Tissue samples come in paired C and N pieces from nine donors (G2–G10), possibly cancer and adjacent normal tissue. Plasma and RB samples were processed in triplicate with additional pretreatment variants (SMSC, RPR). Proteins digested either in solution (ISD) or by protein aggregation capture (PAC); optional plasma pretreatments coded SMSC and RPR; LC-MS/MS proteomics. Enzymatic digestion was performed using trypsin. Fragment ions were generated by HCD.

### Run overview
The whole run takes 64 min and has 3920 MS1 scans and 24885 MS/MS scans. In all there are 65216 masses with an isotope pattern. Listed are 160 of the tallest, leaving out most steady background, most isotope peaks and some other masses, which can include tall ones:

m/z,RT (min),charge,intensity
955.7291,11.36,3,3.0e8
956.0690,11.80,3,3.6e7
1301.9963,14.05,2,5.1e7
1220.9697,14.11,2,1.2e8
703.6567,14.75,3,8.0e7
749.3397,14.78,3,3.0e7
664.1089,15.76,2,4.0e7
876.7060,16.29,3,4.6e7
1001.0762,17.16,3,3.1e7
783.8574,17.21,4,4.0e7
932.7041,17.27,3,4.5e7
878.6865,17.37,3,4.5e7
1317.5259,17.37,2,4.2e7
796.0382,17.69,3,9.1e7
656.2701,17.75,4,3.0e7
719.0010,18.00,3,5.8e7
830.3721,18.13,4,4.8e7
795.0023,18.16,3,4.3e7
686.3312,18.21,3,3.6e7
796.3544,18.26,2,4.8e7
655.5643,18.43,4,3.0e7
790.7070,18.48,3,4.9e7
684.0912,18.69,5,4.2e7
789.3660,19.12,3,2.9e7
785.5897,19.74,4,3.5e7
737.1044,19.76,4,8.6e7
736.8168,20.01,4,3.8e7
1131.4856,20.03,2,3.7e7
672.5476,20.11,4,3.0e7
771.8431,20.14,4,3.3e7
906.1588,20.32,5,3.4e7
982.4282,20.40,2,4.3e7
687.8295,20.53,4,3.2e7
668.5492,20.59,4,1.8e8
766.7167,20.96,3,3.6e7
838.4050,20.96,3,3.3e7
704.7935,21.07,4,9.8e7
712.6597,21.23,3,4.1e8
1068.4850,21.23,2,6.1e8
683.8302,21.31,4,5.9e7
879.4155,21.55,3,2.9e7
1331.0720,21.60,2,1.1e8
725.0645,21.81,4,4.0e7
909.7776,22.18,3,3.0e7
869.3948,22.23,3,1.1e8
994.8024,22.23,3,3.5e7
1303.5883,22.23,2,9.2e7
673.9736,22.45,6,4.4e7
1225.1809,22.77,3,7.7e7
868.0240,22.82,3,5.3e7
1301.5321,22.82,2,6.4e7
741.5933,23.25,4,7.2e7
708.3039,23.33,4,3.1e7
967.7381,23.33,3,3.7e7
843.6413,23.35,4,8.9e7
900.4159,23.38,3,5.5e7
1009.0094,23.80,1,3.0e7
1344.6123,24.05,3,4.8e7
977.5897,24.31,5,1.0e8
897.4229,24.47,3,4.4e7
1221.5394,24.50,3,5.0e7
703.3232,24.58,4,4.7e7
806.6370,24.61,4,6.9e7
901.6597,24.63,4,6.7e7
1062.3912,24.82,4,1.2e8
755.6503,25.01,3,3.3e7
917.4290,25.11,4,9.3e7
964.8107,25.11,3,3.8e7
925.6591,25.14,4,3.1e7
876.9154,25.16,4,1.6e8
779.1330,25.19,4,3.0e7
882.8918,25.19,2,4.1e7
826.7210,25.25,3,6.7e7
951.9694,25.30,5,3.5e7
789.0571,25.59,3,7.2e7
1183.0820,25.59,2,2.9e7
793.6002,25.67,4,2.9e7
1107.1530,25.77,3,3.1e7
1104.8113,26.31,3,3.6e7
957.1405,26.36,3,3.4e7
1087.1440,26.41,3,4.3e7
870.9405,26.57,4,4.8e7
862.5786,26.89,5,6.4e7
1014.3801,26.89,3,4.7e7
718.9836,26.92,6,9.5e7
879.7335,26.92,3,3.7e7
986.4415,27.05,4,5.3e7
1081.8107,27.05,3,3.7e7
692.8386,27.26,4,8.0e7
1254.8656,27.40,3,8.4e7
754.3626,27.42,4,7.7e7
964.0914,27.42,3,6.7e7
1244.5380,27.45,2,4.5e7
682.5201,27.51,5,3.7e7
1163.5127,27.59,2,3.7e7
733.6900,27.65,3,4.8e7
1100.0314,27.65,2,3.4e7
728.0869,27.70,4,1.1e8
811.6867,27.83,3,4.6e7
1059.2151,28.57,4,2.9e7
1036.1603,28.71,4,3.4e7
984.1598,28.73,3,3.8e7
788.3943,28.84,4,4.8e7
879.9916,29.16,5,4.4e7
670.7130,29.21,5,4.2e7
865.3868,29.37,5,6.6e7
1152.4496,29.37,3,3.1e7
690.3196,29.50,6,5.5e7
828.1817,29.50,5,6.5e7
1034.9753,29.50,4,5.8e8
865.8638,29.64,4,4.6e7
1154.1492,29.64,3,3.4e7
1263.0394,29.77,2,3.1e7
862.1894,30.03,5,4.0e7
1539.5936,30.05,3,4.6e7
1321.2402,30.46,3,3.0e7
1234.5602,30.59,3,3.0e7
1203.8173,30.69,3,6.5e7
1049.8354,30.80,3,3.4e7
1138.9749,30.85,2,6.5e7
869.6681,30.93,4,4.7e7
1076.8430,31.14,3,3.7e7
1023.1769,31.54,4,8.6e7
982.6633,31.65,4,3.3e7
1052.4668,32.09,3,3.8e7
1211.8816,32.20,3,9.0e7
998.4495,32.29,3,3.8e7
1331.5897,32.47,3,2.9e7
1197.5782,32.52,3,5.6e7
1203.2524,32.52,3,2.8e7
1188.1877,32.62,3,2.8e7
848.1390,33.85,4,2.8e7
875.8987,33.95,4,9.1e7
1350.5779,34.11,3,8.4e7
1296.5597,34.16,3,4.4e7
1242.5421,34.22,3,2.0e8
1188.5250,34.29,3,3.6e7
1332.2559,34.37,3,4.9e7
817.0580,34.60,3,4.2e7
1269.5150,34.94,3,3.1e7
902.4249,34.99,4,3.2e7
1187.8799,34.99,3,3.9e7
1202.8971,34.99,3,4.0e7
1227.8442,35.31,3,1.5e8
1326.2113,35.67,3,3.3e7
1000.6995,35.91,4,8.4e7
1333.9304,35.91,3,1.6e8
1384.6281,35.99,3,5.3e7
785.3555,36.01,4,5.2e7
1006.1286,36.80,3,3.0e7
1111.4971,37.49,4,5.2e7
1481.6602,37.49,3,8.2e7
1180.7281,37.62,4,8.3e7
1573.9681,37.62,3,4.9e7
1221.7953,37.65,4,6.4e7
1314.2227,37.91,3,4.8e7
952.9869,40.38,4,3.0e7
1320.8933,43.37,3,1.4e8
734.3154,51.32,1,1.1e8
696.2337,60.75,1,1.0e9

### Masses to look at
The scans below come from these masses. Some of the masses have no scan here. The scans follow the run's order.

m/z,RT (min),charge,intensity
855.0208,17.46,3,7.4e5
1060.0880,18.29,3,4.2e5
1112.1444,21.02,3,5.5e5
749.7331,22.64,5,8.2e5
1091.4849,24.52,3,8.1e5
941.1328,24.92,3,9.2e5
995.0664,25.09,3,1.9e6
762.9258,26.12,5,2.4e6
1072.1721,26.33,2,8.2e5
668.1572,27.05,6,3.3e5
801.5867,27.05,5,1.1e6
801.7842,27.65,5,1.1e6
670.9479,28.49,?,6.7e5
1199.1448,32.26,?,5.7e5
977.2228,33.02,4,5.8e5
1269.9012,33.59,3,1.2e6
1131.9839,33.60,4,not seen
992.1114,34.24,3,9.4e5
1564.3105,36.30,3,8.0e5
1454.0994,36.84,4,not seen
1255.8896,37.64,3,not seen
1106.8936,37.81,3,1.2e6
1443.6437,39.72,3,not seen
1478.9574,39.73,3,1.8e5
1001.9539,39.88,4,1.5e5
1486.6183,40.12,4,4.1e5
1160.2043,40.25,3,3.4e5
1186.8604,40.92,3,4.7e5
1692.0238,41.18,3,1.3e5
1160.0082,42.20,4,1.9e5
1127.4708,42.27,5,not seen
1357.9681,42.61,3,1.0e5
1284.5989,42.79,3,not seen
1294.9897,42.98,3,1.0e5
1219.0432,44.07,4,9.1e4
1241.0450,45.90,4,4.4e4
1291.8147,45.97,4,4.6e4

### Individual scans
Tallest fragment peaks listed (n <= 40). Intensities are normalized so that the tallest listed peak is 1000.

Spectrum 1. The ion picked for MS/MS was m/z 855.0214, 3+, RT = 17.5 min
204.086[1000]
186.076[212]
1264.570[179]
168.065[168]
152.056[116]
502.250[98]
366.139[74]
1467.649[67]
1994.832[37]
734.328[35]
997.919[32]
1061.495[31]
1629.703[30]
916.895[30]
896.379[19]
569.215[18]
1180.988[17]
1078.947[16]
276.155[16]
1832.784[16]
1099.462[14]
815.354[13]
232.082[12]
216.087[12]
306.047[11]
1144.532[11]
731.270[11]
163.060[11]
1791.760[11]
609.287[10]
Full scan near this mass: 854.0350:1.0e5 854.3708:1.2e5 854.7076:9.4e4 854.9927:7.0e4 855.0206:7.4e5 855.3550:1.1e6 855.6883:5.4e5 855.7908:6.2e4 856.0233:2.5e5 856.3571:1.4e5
Fragment matches:
- 276.155: y2 +EK
- 502.250: y4 +PE
- 168.065: ox HexNAc-2H2O
- 186.076: ox HexNAc-H2O
- 204.086: ox HexNAc
- 366.139: ox HexHexNAc
- 734.328: Y2^2
- 815.354: Y3^2
- 896.379: Y4^2
- 1061.495: Y0
- 1264.570: Y1
- 1467.649: Y2
- 1629.703: Y3
- 1791.760: Y4
First choice: VN[Glycan:HexNAc5Hex3]C[Carbamidomethyl]SVPEEK
Certainty: 0.90

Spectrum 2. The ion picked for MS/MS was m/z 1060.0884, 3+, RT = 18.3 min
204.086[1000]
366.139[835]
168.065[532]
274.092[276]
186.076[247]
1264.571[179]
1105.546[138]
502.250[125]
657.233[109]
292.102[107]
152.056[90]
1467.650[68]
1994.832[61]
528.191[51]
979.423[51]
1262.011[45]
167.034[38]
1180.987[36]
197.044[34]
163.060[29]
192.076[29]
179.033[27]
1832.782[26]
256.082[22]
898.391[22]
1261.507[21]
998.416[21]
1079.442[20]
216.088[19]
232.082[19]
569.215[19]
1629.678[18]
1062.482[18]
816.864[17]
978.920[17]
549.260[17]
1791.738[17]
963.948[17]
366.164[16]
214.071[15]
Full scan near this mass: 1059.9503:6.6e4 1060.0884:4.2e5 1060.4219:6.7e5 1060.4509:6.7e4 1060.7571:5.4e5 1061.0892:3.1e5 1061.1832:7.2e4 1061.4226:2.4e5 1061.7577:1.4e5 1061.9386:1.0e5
Fragment matches: -
First choice: no peptide assigned

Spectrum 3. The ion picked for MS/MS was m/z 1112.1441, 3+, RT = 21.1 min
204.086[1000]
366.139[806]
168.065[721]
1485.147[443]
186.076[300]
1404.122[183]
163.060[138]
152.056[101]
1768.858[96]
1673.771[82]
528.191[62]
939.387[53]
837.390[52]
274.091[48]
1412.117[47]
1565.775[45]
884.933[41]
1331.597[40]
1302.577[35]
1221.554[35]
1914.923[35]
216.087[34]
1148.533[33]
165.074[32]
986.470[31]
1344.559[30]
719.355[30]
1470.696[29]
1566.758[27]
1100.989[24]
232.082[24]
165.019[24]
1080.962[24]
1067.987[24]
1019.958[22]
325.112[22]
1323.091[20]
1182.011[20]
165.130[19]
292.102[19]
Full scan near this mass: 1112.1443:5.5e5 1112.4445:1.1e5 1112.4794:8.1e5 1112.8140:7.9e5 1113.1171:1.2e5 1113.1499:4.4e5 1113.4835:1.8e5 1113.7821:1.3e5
Fragment matches: -
First choice: no confident match

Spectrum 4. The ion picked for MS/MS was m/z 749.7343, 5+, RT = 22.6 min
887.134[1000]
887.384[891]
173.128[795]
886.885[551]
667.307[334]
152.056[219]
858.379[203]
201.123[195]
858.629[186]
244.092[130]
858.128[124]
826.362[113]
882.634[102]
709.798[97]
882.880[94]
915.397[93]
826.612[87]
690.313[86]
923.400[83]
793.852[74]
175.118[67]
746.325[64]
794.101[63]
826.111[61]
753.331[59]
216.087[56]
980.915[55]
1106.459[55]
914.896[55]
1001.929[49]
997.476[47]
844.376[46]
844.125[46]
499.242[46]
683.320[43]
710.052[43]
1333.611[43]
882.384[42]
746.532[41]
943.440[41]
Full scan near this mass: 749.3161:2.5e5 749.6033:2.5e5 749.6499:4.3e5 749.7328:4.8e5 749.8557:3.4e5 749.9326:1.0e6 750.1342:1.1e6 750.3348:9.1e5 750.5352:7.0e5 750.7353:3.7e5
Fragment matches:
- 175.118: y1 +R
- 690.313: y7
- 1333.611: y12
- 667.307: y12^2
- 753.331: y14^2 +GD
- 923.400: y18^2
- 980.915: y19^2 +D
- 1106.459: y21^2 +NH
- 201.123: b2 +SL
- 173.128: a2
- 746.325: precursor-NH3^5
- 244.092: internal-DGA
- 746.532: precursor-NH3^5 iso1
First choice: SLDGAEFSRPASVSENHDAGPDGDKRDEDGESGGQR
Certainty: 0.60

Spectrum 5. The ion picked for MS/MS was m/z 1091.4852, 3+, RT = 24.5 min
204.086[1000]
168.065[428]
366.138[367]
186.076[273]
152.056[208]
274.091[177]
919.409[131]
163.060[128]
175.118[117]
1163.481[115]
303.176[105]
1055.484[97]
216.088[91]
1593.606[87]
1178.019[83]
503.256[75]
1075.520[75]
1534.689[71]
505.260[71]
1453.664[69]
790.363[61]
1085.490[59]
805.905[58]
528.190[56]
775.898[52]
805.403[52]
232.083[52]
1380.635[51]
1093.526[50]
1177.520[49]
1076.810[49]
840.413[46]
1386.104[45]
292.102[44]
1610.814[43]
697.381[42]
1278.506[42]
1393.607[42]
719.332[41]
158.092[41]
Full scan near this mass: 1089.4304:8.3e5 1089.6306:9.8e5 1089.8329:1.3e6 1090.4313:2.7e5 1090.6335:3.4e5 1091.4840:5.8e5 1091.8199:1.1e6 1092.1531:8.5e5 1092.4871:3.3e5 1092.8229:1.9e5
Fragment matches:
- 175.118: y1 +R
- 303.176: y3 +GA
- 503.256: y5 +AE
- 719.332: y7 +SE
- 790.363: y8 +A
- 919.409: y9 +E
- 1163.481: y11 +ED
- 1278.506: y12 +D
- 1593.606: y15 +GEE
- 505.260: b10^2
- 775.898: b15^2
- 840.413: b16^2 +E
- 1055.484: b20^2
- 1177.520: b22^2 +ED
- 158.092: y1-NH3
- 1093.526: b11-NH3
- 1178.019: b22^2 iso1
First choice: RRPGASPTGETPTIEEGEEDEDEASEAEGAR
Certainty: 0.90

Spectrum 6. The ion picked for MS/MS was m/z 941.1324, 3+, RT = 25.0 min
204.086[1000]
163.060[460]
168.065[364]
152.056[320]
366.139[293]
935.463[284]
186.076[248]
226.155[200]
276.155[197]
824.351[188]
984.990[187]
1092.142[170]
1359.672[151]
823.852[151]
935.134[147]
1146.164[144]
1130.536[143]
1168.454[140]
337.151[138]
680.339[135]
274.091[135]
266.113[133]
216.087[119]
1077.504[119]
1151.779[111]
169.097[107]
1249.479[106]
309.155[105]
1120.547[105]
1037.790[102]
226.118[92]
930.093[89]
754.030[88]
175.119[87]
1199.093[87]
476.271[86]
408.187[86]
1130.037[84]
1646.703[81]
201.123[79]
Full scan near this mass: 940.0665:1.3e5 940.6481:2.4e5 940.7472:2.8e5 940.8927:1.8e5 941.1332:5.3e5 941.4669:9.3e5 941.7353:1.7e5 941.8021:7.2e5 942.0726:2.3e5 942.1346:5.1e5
Fragment matches:
- 276.155: y2 +KE
- 476.271: y4 +TV
- 1120.547: y10
- 1359.672: y13 +PAA
- 680.339: y13^2
- 1199.093: y23^2
- 266.113: b3-NH3
- 337.151: b4-NH3
- 408.187: b5-NH3
- 935.134: precursor-H2O^3
- 935.463: precursor-NH3^3
- 226.118: internal-GPA
First choice: QGPAASAEEPKPVEAPAANSDQTVTVKE
Certainty: 0.60

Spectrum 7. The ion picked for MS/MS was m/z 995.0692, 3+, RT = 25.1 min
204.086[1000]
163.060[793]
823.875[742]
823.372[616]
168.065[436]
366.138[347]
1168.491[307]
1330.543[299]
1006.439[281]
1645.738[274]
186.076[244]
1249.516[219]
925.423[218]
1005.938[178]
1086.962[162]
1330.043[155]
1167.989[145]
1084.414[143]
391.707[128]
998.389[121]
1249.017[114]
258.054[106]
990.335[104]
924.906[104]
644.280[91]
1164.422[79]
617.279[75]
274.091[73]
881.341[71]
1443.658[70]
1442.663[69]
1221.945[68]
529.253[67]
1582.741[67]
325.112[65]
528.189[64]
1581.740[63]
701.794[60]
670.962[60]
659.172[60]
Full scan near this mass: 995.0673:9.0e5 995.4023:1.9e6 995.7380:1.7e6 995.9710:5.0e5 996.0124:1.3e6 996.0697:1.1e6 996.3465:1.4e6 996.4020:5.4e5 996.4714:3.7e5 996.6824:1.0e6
Fragment matches: -
First choice: unknown

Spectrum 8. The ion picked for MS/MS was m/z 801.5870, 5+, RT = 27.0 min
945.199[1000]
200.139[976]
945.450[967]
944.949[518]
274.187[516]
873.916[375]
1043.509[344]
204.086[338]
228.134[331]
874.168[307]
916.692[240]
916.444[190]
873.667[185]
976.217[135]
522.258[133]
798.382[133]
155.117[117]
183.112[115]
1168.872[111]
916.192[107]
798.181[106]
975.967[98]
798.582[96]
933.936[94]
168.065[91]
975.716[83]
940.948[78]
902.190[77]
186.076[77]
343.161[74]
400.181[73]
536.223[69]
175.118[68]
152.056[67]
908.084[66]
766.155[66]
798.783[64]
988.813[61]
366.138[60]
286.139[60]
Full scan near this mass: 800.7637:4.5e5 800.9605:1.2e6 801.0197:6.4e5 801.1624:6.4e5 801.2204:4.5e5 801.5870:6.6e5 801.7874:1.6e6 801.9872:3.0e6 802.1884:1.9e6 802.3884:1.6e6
Fragment matches:
- 175.118: y1 +R
- 274.187: y2 +V
- 1043.509: y9
- 522.258: y9^2
- 908.084: y24^3
- 228.134: b2 +NI
- 343.161: b3 +D
- 400.181: b4 +G
- 916.444: b25^3
- 200.139: a2
- 798.181: precursor-NH3^5
- 286.139: internal-IDG
- 798.382: precursor-NH3^5 iso1
- 798.582: precursor-NH3^5 iso2
- 798.783: precursor-NH3^5 iso3
First choice: NIDGIGDQEVIKPENGEHQDSTLKEDVPEQGKDDVR
Certainty: 0.60

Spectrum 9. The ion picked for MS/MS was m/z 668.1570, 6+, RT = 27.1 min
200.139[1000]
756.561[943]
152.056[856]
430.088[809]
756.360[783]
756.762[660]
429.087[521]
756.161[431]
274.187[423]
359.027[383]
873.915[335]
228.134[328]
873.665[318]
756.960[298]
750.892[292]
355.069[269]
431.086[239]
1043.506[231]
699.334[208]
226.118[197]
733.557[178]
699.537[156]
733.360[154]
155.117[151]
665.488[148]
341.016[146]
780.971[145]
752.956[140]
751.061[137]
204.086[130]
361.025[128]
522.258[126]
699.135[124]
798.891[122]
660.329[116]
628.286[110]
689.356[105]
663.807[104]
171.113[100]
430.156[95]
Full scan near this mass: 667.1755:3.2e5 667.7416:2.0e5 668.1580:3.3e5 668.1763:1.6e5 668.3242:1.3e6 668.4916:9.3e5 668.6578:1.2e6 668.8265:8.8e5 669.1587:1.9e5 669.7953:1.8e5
Fragment matches:
- 274.187: y2 +VR
- 689.356: y6
- 1043.506: y9 +PEQ
- 522.258: y9^2
- 228.134: b2 +NI
- 200.139: a2
First choice: NIDGIGDQEVIKPENGEHQDSTLKEDVPEQGKDDVR
Certainty: 0.60

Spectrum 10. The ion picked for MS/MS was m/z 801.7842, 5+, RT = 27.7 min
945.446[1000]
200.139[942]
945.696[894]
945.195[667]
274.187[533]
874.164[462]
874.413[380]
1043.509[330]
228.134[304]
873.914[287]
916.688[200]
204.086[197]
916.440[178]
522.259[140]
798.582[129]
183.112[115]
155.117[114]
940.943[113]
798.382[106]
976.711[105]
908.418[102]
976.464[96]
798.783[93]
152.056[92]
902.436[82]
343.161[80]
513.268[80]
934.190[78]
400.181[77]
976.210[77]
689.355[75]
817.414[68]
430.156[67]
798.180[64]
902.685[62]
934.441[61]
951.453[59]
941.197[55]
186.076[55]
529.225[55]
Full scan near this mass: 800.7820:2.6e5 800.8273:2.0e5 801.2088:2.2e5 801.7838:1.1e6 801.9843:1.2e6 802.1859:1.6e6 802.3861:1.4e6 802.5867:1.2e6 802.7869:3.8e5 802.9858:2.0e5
Fragment matches:
- 274.187: y2 +VR
- 689.355: y6
- 817.414: y7 +Q
- 1043.509: y9 +PE
- 522.259: y9^2
- 908.418: y24^3
- 228.134: b2 +NI
- 343.161: b3 +D
- 400.181: b4 +G
- 513.268: b5 +I
- 200.139: a2
- 798.180: precursor-H2O^5
- 798.382: precursor-NH3^5
- 430.156: internal-GDQE
- 798.582: precursor-NH3^5 iso1
- 798.783: precursor-NH3^5 iso2
First choice: NIDGIGDQEVIKPEN[Deamidated]GEHQDSTLKEDVPEQGKDDVR
Certainty: 0.60

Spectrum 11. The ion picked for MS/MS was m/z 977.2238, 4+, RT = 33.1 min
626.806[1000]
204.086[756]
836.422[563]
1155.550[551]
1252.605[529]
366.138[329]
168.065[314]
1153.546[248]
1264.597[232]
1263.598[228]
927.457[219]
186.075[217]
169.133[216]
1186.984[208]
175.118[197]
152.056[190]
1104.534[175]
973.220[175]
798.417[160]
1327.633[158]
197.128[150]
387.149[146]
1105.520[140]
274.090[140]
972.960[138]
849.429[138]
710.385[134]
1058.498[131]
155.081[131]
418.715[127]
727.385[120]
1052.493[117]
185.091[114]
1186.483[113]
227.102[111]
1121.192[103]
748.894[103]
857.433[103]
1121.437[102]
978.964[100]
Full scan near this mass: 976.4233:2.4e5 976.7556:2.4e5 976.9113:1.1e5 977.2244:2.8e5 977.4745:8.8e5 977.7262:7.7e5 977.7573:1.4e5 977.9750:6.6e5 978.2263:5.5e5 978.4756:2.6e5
Fragment matches:
- 175.118: y1 +R
- 727.385: y6
- 798.417: y7 +A
- 927.457: y8 +E
- 1058.498: y9 +M
- 1155.550: y10 +P
- 1252.605: y11 +P
- 626.806: y11^2
- 1264.597: y35^3
- 849.429: b15^2
- 1327.633: b25^2
- 710.385: b7-H3PO4
- 972.960: precursor-NH3^4
- 155.081: internal-PG
- 169.133: internal-PV-CO
- 185.091: internal-SP
- 197.128: internal-PV
- 227.102: internal-EP
- 387.149: internal-PSSD
First choice: NS[Phospho]PVTKTPPRDLPTIPGVTSPSSDEPPMEASQSHLR
Certainty: 0.75
Alternative assignments: NSPVTKT[Phospho]PPRDLPTIPGVTSPSSDEPPMEASQSHLR, probability 0.05

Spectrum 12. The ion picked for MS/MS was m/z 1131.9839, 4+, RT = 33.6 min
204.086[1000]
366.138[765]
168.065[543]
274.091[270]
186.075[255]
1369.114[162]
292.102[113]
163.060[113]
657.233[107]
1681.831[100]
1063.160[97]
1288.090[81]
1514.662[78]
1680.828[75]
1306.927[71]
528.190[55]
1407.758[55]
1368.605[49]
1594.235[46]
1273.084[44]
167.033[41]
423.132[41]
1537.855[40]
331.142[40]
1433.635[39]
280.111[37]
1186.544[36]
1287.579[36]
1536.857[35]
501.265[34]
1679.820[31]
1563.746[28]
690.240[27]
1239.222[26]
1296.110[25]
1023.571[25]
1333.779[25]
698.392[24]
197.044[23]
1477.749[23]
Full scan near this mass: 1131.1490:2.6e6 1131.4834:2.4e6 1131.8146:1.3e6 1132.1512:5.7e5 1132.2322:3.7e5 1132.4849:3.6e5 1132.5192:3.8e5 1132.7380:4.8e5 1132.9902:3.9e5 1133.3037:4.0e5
Fragment matches: -
First choice: no reliable match

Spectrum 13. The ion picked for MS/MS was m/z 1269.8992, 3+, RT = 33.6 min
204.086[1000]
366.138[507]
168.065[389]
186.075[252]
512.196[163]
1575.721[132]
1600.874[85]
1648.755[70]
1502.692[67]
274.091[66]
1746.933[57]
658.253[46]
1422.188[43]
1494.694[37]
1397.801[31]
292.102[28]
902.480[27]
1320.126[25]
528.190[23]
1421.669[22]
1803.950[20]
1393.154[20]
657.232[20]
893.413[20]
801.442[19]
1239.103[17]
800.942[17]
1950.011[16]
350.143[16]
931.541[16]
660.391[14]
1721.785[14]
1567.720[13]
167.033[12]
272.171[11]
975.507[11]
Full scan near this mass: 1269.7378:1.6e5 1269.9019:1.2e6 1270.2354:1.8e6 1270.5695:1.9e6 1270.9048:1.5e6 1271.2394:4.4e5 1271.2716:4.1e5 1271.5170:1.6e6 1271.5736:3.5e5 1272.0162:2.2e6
Fragment matches: -
First choice: not identified

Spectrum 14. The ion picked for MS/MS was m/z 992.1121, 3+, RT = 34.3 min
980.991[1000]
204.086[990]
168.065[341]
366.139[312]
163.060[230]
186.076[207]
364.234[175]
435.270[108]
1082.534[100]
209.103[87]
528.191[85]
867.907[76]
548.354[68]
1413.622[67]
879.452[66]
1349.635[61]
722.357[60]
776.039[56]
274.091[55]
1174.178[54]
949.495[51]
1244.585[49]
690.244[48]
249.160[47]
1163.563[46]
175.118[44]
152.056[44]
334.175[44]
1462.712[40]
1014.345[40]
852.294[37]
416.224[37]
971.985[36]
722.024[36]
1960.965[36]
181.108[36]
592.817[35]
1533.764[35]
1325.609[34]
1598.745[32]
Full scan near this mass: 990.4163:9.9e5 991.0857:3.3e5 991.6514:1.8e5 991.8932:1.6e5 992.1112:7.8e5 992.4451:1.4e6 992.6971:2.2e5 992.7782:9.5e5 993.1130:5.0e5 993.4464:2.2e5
Fragment matches:
- 175.118: y1 +R
- 364.234: b3 +LLH
- 435.270: b4 +A
- 548.354: b5 +L
- 168.065: ox HexNAc-2H2O
- 186.076: ox HexNAc-H2O
- 204.086: ox HexNAc
- 366.139: ox HexHexNAc
- 528.191: ox Hex2HexNAc
- 722.024: Y2^3
- 776.039: Y3^3
- 879.452: Y0^2
- 980.991: Y1^2
- 1082.534: Y2^2
- 1163.563: Y3^2
- 1244.585: Y4^2
- 1325.609: Y5^2
- 1960.965: Y1
- 181.108: internal-HA-CO
- 209.103: internal-HA
- 722.357: Y2^3 iso1
First choice: LLHALGGDDFLGM[Oxidation]LNR carrying about 1216 Da of N-glycan of unsettled composition
Certainty: 0.90

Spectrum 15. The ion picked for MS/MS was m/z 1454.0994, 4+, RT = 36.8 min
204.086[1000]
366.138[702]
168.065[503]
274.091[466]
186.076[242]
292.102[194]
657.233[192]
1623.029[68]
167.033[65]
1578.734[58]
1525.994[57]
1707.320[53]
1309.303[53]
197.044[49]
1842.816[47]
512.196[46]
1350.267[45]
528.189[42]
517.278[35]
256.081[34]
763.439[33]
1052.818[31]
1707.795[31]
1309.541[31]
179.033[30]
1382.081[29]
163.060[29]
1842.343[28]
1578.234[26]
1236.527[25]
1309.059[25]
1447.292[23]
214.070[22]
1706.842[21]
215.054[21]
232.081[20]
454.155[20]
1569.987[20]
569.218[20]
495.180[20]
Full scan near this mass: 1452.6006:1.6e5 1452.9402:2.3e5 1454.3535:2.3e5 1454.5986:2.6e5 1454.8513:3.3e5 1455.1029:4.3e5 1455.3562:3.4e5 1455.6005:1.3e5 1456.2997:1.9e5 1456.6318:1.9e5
Fragment matches: -
First choice: no reliable match

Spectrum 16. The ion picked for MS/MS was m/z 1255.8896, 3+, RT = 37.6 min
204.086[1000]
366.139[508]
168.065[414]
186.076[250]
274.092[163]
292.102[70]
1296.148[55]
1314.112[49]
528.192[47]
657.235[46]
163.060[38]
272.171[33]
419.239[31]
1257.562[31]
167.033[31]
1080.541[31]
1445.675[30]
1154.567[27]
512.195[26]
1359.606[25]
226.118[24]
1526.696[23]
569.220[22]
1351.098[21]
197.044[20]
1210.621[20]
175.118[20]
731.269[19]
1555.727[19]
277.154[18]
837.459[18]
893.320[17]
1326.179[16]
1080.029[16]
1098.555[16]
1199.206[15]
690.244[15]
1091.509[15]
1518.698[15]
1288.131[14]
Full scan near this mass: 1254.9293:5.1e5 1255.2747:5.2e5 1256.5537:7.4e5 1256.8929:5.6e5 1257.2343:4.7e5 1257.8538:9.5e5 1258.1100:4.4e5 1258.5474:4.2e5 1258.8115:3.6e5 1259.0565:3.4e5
Fragment matches: -
First choice: no confident match

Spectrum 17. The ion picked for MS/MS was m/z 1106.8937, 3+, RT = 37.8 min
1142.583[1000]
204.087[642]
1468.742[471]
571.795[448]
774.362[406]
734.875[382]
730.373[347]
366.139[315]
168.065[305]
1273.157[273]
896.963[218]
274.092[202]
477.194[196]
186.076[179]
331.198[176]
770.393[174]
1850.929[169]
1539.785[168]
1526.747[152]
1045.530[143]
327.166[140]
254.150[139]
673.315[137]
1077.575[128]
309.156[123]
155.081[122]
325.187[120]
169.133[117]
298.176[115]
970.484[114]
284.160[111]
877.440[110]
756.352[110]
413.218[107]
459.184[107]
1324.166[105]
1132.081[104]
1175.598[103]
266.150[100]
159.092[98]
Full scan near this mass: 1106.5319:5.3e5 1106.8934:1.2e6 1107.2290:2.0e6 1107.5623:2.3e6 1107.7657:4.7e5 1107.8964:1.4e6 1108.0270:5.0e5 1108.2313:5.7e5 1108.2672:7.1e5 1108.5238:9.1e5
Fragment matches:
- 331.198: y3 +PSK
- 730.373: y7
- 877.440: y8 +F
- 1045.530: y10 +PA
- 1142.583: y11 +P
- 571.795: y11^2
- 1468.742: y14 +PTQ
- 734.875: y14^2
- 1539.785: y15 +A
- 770.393: y15^2
- 896.963: y18^2 +PGV
- 1273.157: y25^2
- 477.194: b5
- 673.315: b7 +PV
- 774.362: b8 +T
- 970.484: b10 +PV
- 1526.747: b15
- 1850.929: b19
- 459.184: b5-H2O
- 756.352: b8-H2O
- 155.081: internal-PG
- 254.150: internal-PGV
- 266.150: internal-PPA
- 284.160: internal-PVS
- 298.176: internal-PVT
- 309.156: internal-PTQ-H2O
- 325.187: internal-QPV
- 327.166: internal-PTQ
- 413.218: internal-PPAF
- 159.092: Imm-W
First choice: SSSSQPVTPVSPVWSPGVAPTQPPAFPTSNPSK
Certainty: 0.90

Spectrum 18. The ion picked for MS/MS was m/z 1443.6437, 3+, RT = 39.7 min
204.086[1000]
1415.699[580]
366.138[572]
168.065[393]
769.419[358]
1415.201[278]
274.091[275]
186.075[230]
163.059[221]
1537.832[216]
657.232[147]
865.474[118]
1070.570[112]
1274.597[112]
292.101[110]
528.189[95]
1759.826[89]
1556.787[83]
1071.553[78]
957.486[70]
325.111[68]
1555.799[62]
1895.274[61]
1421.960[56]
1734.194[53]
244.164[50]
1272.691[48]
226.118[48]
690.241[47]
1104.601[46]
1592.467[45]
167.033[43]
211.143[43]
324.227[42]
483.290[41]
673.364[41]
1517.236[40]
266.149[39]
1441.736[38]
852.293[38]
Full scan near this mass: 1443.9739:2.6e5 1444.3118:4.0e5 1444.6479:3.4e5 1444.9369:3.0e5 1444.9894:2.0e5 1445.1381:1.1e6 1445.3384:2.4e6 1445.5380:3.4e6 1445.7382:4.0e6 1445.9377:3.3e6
Fragment matches: -
First choice: unidentified

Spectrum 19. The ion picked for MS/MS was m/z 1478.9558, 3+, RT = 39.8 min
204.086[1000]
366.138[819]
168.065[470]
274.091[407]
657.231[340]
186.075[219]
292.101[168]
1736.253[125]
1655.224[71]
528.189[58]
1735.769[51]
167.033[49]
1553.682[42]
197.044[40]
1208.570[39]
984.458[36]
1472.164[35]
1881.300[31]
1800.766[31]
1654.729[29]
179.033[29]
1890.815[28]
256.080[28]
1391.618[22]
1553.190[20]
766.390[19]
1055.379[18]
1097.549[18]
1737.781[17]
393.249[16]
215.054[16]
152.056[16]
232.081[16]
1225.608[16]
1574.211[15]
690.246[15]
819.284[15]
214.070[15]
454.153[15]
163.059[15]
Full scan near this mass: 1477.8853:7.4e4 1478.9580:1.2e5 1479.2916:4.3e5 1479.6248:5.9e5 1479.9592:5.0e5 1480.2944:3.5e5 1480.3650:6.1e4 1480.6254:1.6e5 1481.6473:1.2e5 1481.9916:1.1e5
Fragment matches:
- 393.249: y3 +FVK
- 766.390: y7
- 984.458: y9 +SM
- 1097.549: y10 +L
- 1225.608: y11 +Q
- 1208.570: y11-NH3
- 168.065: ox HexNAc-2H2O
- 186.075: ox HexNAc-H2O
- 204.086: ox HexNAc
- 274.091: ox NeuAc-H2O
- 292.101: ox NeuAc
- 366.138: ox HexHexNAc
- 528.189: ox Hex2HexNAc
- 657.231: ox HexHexNAcNeuAc
- 1472.164: Y4^2
- 1553.190: Y5^2
- 1553.682: Y5^2 iso1
First choice: TLN[Glycan:HexNAc4Hex6Fuc1NeuAc1]QSSDELQLSMGNAMFVK
Certainty: 0.90

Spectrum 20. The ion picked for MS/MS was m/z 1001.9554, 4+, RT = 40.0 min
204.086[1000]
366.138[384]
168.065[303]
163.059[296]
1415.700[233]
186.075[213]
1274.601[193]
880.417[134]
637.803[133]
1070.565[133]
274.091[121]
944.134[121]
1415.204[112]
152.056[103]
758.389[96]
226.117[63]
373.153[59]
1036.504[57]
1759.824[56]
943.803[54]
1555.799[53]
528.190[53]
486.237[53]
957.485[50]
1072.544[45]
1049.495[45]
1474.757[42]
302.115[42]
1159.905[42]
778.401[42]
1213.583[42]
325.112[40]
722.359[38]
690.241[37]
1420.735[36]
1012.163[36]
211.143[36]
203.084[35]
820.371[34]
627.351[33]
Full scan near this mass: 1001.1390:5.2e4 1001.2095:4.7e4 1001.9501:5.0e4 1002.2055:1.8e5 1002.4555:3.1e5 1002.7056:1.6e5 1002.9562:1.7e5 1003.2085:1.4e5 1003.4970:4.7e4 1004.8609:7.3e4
Fragment matches:
- 203.084: b2 +MA
- 627.351: b6
- 758.389: b7 +M
- 957.485: b9 +QA
- 1070.565: b10 +L
- 1555.799: b15
- 168.065: ox HexNAc-2H2O
- 186.075: ox HexNAc-H2O
- 204.086: ox HexNAc
- 366.138: ox HexHexNAc
- 528.190: ox Hex2HexNAc
- 880.417: Y5^4
- 943.803: Y1^3
- 1415.204: Y1^2
- 1759.824: Y5^2
- 211.143: internal-PL
- 226.117: internal-PQ
- 302.115: internal-PM[Oxidation]G
- 373.153: internal-PM[Oxidation]GA
- 486.237: internal-PM[Oxidation]GAL
- 944.134: Y1^3 iso1
- 1415.700: Y1^2 iso1
First choice: MATPLLMQALPM[Oxidation]GALPQGPMQNATK with an N-glycan of about 1378 Da, composition not settled
Certainty: 0.90

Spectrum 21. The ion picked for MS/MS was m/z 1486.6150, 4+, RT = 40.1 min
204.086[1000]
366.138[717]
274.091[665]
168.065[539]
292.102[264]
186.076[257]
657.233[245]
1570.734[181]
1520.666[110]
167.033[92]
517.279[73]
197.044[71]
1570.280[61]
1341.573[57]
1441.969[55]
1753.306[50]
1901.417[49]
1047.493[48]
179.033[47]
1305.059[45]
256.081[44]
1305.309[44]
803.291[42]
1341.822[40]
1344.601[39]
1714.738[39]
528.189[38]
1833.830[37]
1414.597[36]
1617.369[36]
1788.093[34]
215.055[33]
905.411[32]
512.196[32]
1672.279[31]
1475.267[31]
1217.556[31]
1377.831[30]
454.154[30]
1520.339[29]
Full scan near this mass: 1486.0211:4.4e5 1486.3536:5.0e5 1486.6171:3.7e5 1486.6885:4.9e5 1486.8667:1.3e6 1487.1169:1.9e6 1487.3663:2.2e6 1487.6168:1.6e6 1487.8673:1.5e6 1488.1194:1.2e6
Fragment matches: -
First choice: unassigned

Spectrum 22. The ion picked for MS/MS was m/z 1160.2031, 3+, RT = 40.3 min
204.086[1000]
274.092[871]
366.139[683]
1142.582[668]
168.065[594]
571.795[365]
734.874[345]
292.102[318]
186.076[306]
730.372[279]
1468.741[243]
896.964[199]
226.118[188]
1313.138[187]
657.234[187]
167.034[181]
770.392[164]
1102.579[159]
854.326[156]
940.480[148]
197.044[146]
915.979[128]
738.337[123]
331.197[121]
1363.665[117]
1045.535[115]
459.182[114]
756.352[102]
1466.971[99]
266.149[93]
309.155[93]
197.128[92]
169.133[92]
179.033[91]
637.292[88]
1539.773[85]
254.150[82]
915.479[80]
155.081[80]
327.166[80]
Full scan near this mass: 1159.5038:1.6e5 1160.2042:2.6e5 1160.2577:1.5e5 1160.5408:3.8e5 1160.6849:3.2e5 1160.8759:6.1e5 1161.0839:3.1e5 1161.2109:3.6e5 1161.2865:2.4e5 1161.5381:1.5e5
Fragment matches:
- 331.197: y3 +PSK
- 730.372: y7
- 1045.535: y10 +PAF
- 1142.582: y11 +P
- 571.795: y11^2
- 1468.741: y14 +PTQ
- 734.874: y14^2
- 1539.773: y15 +A
- 770.392: y15^2
- 896.964: y18^2 +PGV
- 940.480: y19^2 +S
- 1313.138: y25^2
- 1363.665: y26^2 +T
- 854.326: b8
- 459.182: b5-H3PO4
- 756.352: b8-H3PO4
- 254.150: internal-PGV
- 266.149: internal-PPA
- 309.155: internal-PTQ-H2O
- 327.166: internal-PTQ
First choice: S[Phospho]SSSQPVTPVS[Phospho]PVWSPGVAPTQPPAFPTSNPSK
Certainty: 0.30
Alternative assignments: SSSS[Phospho]QPVTPVS[Phospho]PVWSPGVAPTQPPAFPTSNPSK, probability 0.20; SS[Phospho]SSQPVTPVS[Phospho]PVWSPGVAPTQPPAFPTSNPSK, probability 0.15; SSS[Phospho]SQPVTPVS[Phospho]PVWSPGVAPTQPPAFPTSNPSK, probability 0.10

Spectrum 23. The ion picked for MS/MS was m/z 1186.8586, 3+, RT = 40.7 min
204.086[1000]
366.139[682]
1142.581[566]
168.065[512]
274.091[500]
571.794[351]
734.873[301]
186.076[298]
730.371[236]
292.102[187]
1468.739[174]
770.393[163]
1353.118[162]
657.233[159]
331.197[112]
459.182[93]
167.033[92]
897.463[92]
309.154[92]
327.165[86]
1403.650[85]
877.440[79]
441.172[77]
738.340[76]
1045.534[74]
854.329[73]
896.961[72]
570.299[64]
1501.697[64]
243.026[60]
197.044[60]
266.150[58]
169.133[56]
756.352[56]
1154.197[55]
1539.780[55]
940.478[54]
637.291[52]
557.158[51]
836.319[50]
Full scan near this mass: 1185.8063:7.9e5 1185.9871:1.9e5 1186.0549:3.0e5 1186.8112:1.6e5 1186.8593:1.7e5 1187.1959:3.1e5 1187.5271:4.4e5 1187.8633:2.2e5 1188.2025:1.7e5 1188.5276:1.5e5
Fragment matches:
- 331.197: y3 +PSK
- 730.371: y7
- 877.440: y8 +F
- 1045.534: y10 +PA
- 1142.581: y11 +P
- 571.794: y11^2
- 1468.739: y14 +PTQ
- 734.873: y14^2
- 1539.780: y15 +A
- 770.393: y15^2
- 896.961: y18^2 +PGV
- 1353.118: y25^2
- 1403.650: y26^2 +T
- 1501.697: y28^2 +PV
- 557.158: b5
- 854.329: b8 +PVT
- 459.182: b5-H3PO4
- 756.352: b8-H3PO4
- 836.319: b8-H2O
- 1154.197: precursor-H3PO4^3
- 266.150: internal-PPA
- 309.154: internal-PTQ-H2O
- 327.165: internal-PTQ
- 897.463: y18^2 iso1
First choice: S[Phospho]SSSQPVTPVS[Phospho]PVWS[Phospho]PGVAPTQPPAFPTSNPSK
Certainty: 0.35
Alternative assignments: SS[Phospho]SSQPVTPVS[Phospho]PVWS[Phospho]PGVAPTQPPAFPTSNPSK, probability 0.15; SSSS[Phospho]QPVTPVS[Phospho]PVWS[Phospho]PGVAPTQPPAFPTSNPSK, probability 0.15; SSS[Phospho]SQPVTPVS[Phospho]PVWS[Phospho]PGVAPTQPPAFPTSNPSK, probability 0.15

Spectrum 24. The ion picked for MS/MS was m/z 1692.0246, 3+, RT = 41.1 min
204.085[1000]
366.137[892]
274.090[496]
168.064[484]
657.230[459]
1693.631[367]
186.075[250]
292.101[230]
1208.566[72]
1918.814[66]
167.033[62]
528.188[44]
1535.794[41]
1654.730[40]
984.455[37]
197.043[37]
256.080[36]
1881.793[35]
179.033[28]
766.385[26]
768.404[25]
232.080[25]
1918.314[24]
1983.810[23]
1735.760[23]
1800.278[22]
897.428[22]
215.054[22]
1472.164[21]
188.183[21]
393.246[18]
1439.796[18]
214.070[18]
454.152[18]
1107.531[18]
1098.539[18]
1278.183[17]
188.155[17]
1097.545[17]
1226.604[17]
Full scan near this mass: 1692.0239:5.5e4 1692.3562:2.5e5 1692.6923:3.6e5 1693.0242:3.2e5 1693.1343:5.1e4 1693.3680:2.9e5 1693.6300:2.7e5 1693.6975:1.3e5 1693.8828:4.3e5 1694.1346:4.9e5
Fragment matches: -
First choice: unknown

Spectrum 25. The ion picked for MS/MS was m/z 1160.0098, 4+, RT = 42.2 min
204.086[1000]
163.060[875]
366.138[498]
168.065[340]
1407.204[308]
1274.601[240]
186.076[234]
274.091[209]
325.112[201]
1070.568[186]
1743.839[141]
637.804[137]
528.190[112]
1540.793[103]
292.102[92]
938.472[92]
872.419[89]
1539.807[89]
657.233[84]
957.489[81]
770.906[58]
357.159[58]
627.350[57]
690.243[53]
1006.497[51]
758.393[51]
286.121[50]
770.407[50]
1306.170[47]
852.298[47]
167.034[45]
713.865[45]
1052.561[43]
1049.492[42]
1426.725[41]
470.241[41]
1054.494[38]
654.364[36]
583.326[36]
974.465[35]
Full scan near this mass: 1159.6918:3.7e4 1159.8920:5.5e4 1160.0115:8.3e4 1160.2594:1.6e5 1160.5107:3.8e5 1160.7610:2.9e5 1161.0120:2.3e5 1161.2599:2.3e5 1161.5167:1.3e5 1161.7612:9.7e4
Fragment matches: -
First choice: no reliable match

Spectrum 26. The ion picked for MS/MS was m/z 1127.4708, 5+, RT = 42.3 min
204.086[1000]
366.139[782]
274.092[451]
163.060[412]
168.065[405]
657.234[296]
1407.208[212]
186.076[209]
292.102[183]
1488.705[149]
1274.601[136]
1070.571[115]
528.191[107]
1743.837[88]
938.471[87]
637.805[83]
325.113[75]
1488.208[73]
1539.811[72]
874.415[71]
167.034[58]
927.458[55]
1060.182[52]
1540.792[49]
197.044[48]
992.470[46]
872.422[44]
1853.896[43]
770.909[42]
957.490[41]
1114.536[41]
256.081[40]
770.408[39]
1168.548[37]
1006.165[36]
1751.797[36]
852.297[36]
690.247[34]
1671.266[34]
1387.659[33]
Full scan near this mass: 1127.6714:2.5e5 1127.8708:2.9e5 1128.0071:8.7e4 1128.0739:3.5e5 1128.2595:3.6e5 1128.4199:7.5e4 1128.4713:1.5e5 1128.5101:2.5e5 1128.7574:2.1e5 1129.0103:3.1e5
Fragment matches: -
First choice: not identified

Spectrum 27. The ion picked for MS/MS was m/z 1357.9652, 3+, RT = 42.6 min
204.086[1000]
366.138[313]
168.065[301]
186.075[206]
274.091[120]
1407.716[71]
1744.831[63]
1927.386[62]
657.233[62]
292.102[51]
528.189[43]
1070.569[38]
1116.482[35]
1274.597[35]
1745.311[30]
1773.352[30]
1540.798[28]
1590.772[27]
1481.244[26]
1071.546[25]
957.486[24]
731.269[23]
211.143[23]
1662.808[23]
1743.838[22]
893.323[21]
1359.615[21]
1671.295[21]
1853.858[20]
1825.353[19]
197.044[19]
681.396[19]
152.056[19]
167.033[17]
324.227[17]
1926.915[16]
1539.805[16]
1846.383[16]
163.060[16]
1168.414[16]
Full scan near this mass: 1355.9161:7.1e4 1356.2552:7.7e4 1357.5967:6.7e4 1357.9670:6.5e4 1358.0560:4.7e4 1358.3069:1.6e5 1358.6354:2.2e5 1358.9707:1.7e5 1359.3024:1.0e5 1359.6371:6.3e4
Fragment matches: -
First choice: unassigned

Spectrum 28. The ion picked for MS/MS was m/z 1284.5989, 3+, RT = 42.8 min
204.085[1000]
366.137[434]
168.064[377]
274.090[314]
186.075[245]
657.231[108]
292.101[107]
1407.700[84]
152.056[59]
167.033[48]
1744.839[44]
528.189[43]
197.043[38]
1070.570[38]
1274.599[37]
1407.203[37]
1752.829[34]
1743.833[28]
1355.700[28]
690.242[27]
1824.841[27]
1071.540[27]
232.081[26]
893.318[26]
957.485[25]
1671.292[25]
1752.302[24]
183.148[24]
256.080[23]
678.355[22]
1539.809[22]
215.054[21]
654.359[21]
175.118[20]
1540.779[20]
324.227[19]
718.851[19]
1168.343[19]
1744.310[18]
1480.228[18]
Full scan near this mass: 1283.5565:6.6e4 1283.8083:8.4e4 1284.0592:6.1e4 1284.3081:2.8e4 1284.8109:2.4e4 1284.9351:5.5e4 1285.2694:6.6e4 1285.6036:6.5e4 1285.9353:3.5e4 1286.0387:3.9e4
Fragment matches: -
First choice: unidentified

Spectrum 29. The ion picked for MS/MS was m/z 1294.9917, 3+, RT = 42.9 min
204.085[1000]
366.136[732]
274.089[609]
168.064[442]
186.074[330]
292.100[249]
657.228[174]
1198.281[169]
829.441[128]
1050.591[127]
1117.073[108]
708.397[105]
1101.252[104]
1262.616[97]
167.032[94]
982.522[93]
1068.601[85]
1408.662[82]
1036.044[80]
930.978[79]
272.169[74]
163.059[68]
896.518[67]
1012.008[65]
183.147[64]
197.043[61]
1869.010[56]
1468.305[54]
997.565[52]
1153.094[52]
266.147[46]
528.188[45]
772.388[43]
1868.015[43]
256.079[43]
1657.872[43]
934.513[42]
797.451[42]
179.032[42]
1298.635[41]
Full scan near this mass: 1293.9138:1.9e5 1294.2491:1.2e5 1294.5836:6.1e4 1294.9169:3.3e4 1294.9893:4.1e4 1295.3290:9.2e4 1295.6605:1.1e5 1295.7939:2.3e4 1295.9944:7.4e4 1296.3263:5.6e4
Fragment matches: -
First choice: no peptide assigned

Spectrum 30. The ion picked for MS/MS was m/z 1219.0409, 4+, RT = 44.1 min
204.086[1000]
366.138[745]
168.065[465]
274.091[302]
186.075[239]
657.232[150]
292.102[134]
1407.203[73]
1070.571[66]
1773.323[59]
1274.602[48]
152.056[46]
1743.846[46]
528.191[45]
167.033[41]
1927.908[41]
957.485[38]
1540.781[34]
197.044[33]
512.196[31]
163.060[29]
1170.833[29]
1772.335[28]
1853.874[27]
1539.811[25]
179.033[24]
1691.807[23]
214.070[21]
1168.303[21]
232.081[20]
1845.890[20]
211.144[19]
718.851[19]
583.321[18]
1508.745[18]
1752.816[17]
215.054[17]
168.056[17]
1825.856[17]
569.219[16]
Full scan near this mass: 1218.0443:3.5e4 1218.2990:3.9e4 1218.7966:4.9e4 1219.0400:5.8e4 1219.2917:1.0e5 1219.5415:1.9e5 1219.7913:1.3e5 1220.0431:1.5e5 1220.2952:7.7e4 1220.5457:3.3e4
Fragment matches: -
First choice: none found

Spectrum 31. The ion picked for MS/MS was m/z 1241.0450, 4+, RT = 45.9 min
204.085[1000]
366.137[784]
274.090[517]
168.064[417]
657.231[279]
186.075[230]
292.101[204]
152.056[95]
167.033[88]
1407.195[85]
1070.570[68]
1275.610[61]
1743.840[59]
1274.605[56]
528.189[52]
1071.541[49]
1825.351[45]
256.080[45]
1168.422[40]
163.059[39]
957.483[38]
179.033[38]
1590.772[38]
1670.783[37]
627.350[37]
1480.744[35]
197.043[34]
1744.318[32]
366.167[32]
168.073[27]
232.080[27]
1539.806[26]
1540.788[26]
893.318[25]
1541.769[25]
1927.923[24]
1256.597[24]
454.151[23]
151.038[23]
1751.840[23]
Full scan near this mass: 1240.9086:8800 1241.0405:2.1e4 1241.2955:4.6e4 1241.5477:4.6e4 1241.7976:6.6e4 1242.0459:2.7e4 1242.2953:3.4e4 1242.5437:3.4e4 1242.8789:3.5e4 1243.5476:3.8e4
Fragment matches: -
First choice: unassigned

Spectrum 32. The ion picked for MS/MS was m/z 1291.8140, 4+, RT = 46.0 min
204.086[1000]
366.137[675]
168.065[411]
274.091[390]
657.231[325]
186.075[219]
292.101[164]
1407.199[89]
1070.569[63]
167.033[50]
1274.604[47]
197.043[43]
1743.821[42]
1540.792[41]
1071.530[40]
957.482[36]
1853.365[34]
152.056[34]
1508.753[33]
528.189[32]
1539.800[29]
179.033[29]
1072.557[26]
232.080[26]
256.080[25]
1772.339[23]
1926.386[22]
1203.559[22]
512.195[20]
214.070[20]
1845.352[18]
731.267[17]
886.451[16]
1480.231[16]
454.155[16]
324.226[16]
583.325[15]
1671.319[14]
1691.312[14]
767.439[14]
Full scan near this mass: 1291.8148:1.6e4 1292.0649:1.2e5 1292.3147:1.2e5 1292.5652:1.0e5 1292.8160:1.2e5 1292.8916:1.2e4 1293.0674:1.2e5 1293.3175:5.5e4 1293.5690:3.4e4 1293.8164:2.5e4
Fragment matches: -
First choice: none found

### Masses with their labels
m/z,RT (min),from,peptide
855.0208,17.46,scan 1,VN[Glycan:HexNAc5Hex3]C[Carbamidomethyl]SVPEEK
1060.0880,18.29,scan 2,unknown
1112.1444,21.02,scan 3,unknown
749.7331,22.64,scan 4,SLDGAEFSRPASVSENHDAGPDGDKRDEDGESGGQR (uncertain)
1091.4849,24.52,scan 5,RRPGASPTGETPTIEEGEEDEDEASEAEGAR
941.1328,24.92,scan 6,QGPAASAEEPKPVEAPAANSDQTVTVKE (uncertain)
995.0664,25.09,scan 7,unknown
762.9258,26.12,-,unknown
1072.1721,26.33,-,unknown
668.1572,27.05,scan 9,NIDGIGDQEVIKPENGEHQDSTLKEDVPEQGKDDVR (uncertain)
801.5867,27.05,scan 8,NIDGIGDQEVIKPENGEHQDSTLKEDVPEQGKDDVR (uncertain)
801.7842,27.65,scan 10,NIDGIGDQEVIKPEN[Deamidated]GEHQDSTLKEDVPEQGKDDVR (uncertain)
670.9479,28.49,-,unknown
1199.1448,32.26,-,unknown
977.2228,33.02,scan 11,NS[Phospho]PVTKTPPRDLPTIPGVTSPSSDEPPMEASQSHLR (uncertain)
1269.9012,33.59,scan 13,unknown
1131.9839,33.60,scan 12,unknown
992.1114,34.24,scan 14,"LLHALGGDDFLGM[Oxidation]LNR, glycosylated (about 1216 Da of glycan, composition uncertain)"
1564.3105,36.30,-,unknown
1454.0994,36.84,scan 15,unknown
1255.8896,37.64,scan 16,unknown
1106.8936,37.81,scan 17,SSSSQPVTPVSPVWSPGVAPTQPPAFPTSNPSK
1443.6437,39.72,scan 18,unknown
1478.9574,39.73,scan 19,TLN[Glycan:HexNAc4Hex6Fuc1NeuAc1]QSSDELQLSMGNAMFVK
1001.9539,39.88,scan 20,"MATPLLMQALPM[Oxidation]GALPQGPMQNATK with an N-glycan of about 1378 Da, composition not settled"
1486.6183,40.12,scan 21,unknown
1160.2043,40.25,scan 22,S[Phospho]SSSQPVTPVS[Phospho]PVWSPGVAPTQPPAFPTSNPSK (only a guess)
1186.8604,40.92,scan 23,S[Phospho]SSSQPVTPVS[Phospho]PVWS[Phospho]PGVAPTQPPAFPTSNPSK (site uncertain)
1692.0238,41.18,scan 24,unknown
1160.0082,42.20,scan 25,unknown
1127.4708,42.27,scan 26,unknown
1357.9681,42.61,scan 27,unknown
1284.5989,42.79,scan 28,unknown
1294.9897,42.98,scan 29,unknown
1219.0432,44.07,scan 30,unknown
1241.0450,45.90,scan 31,unknown
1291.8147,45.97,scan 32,unknown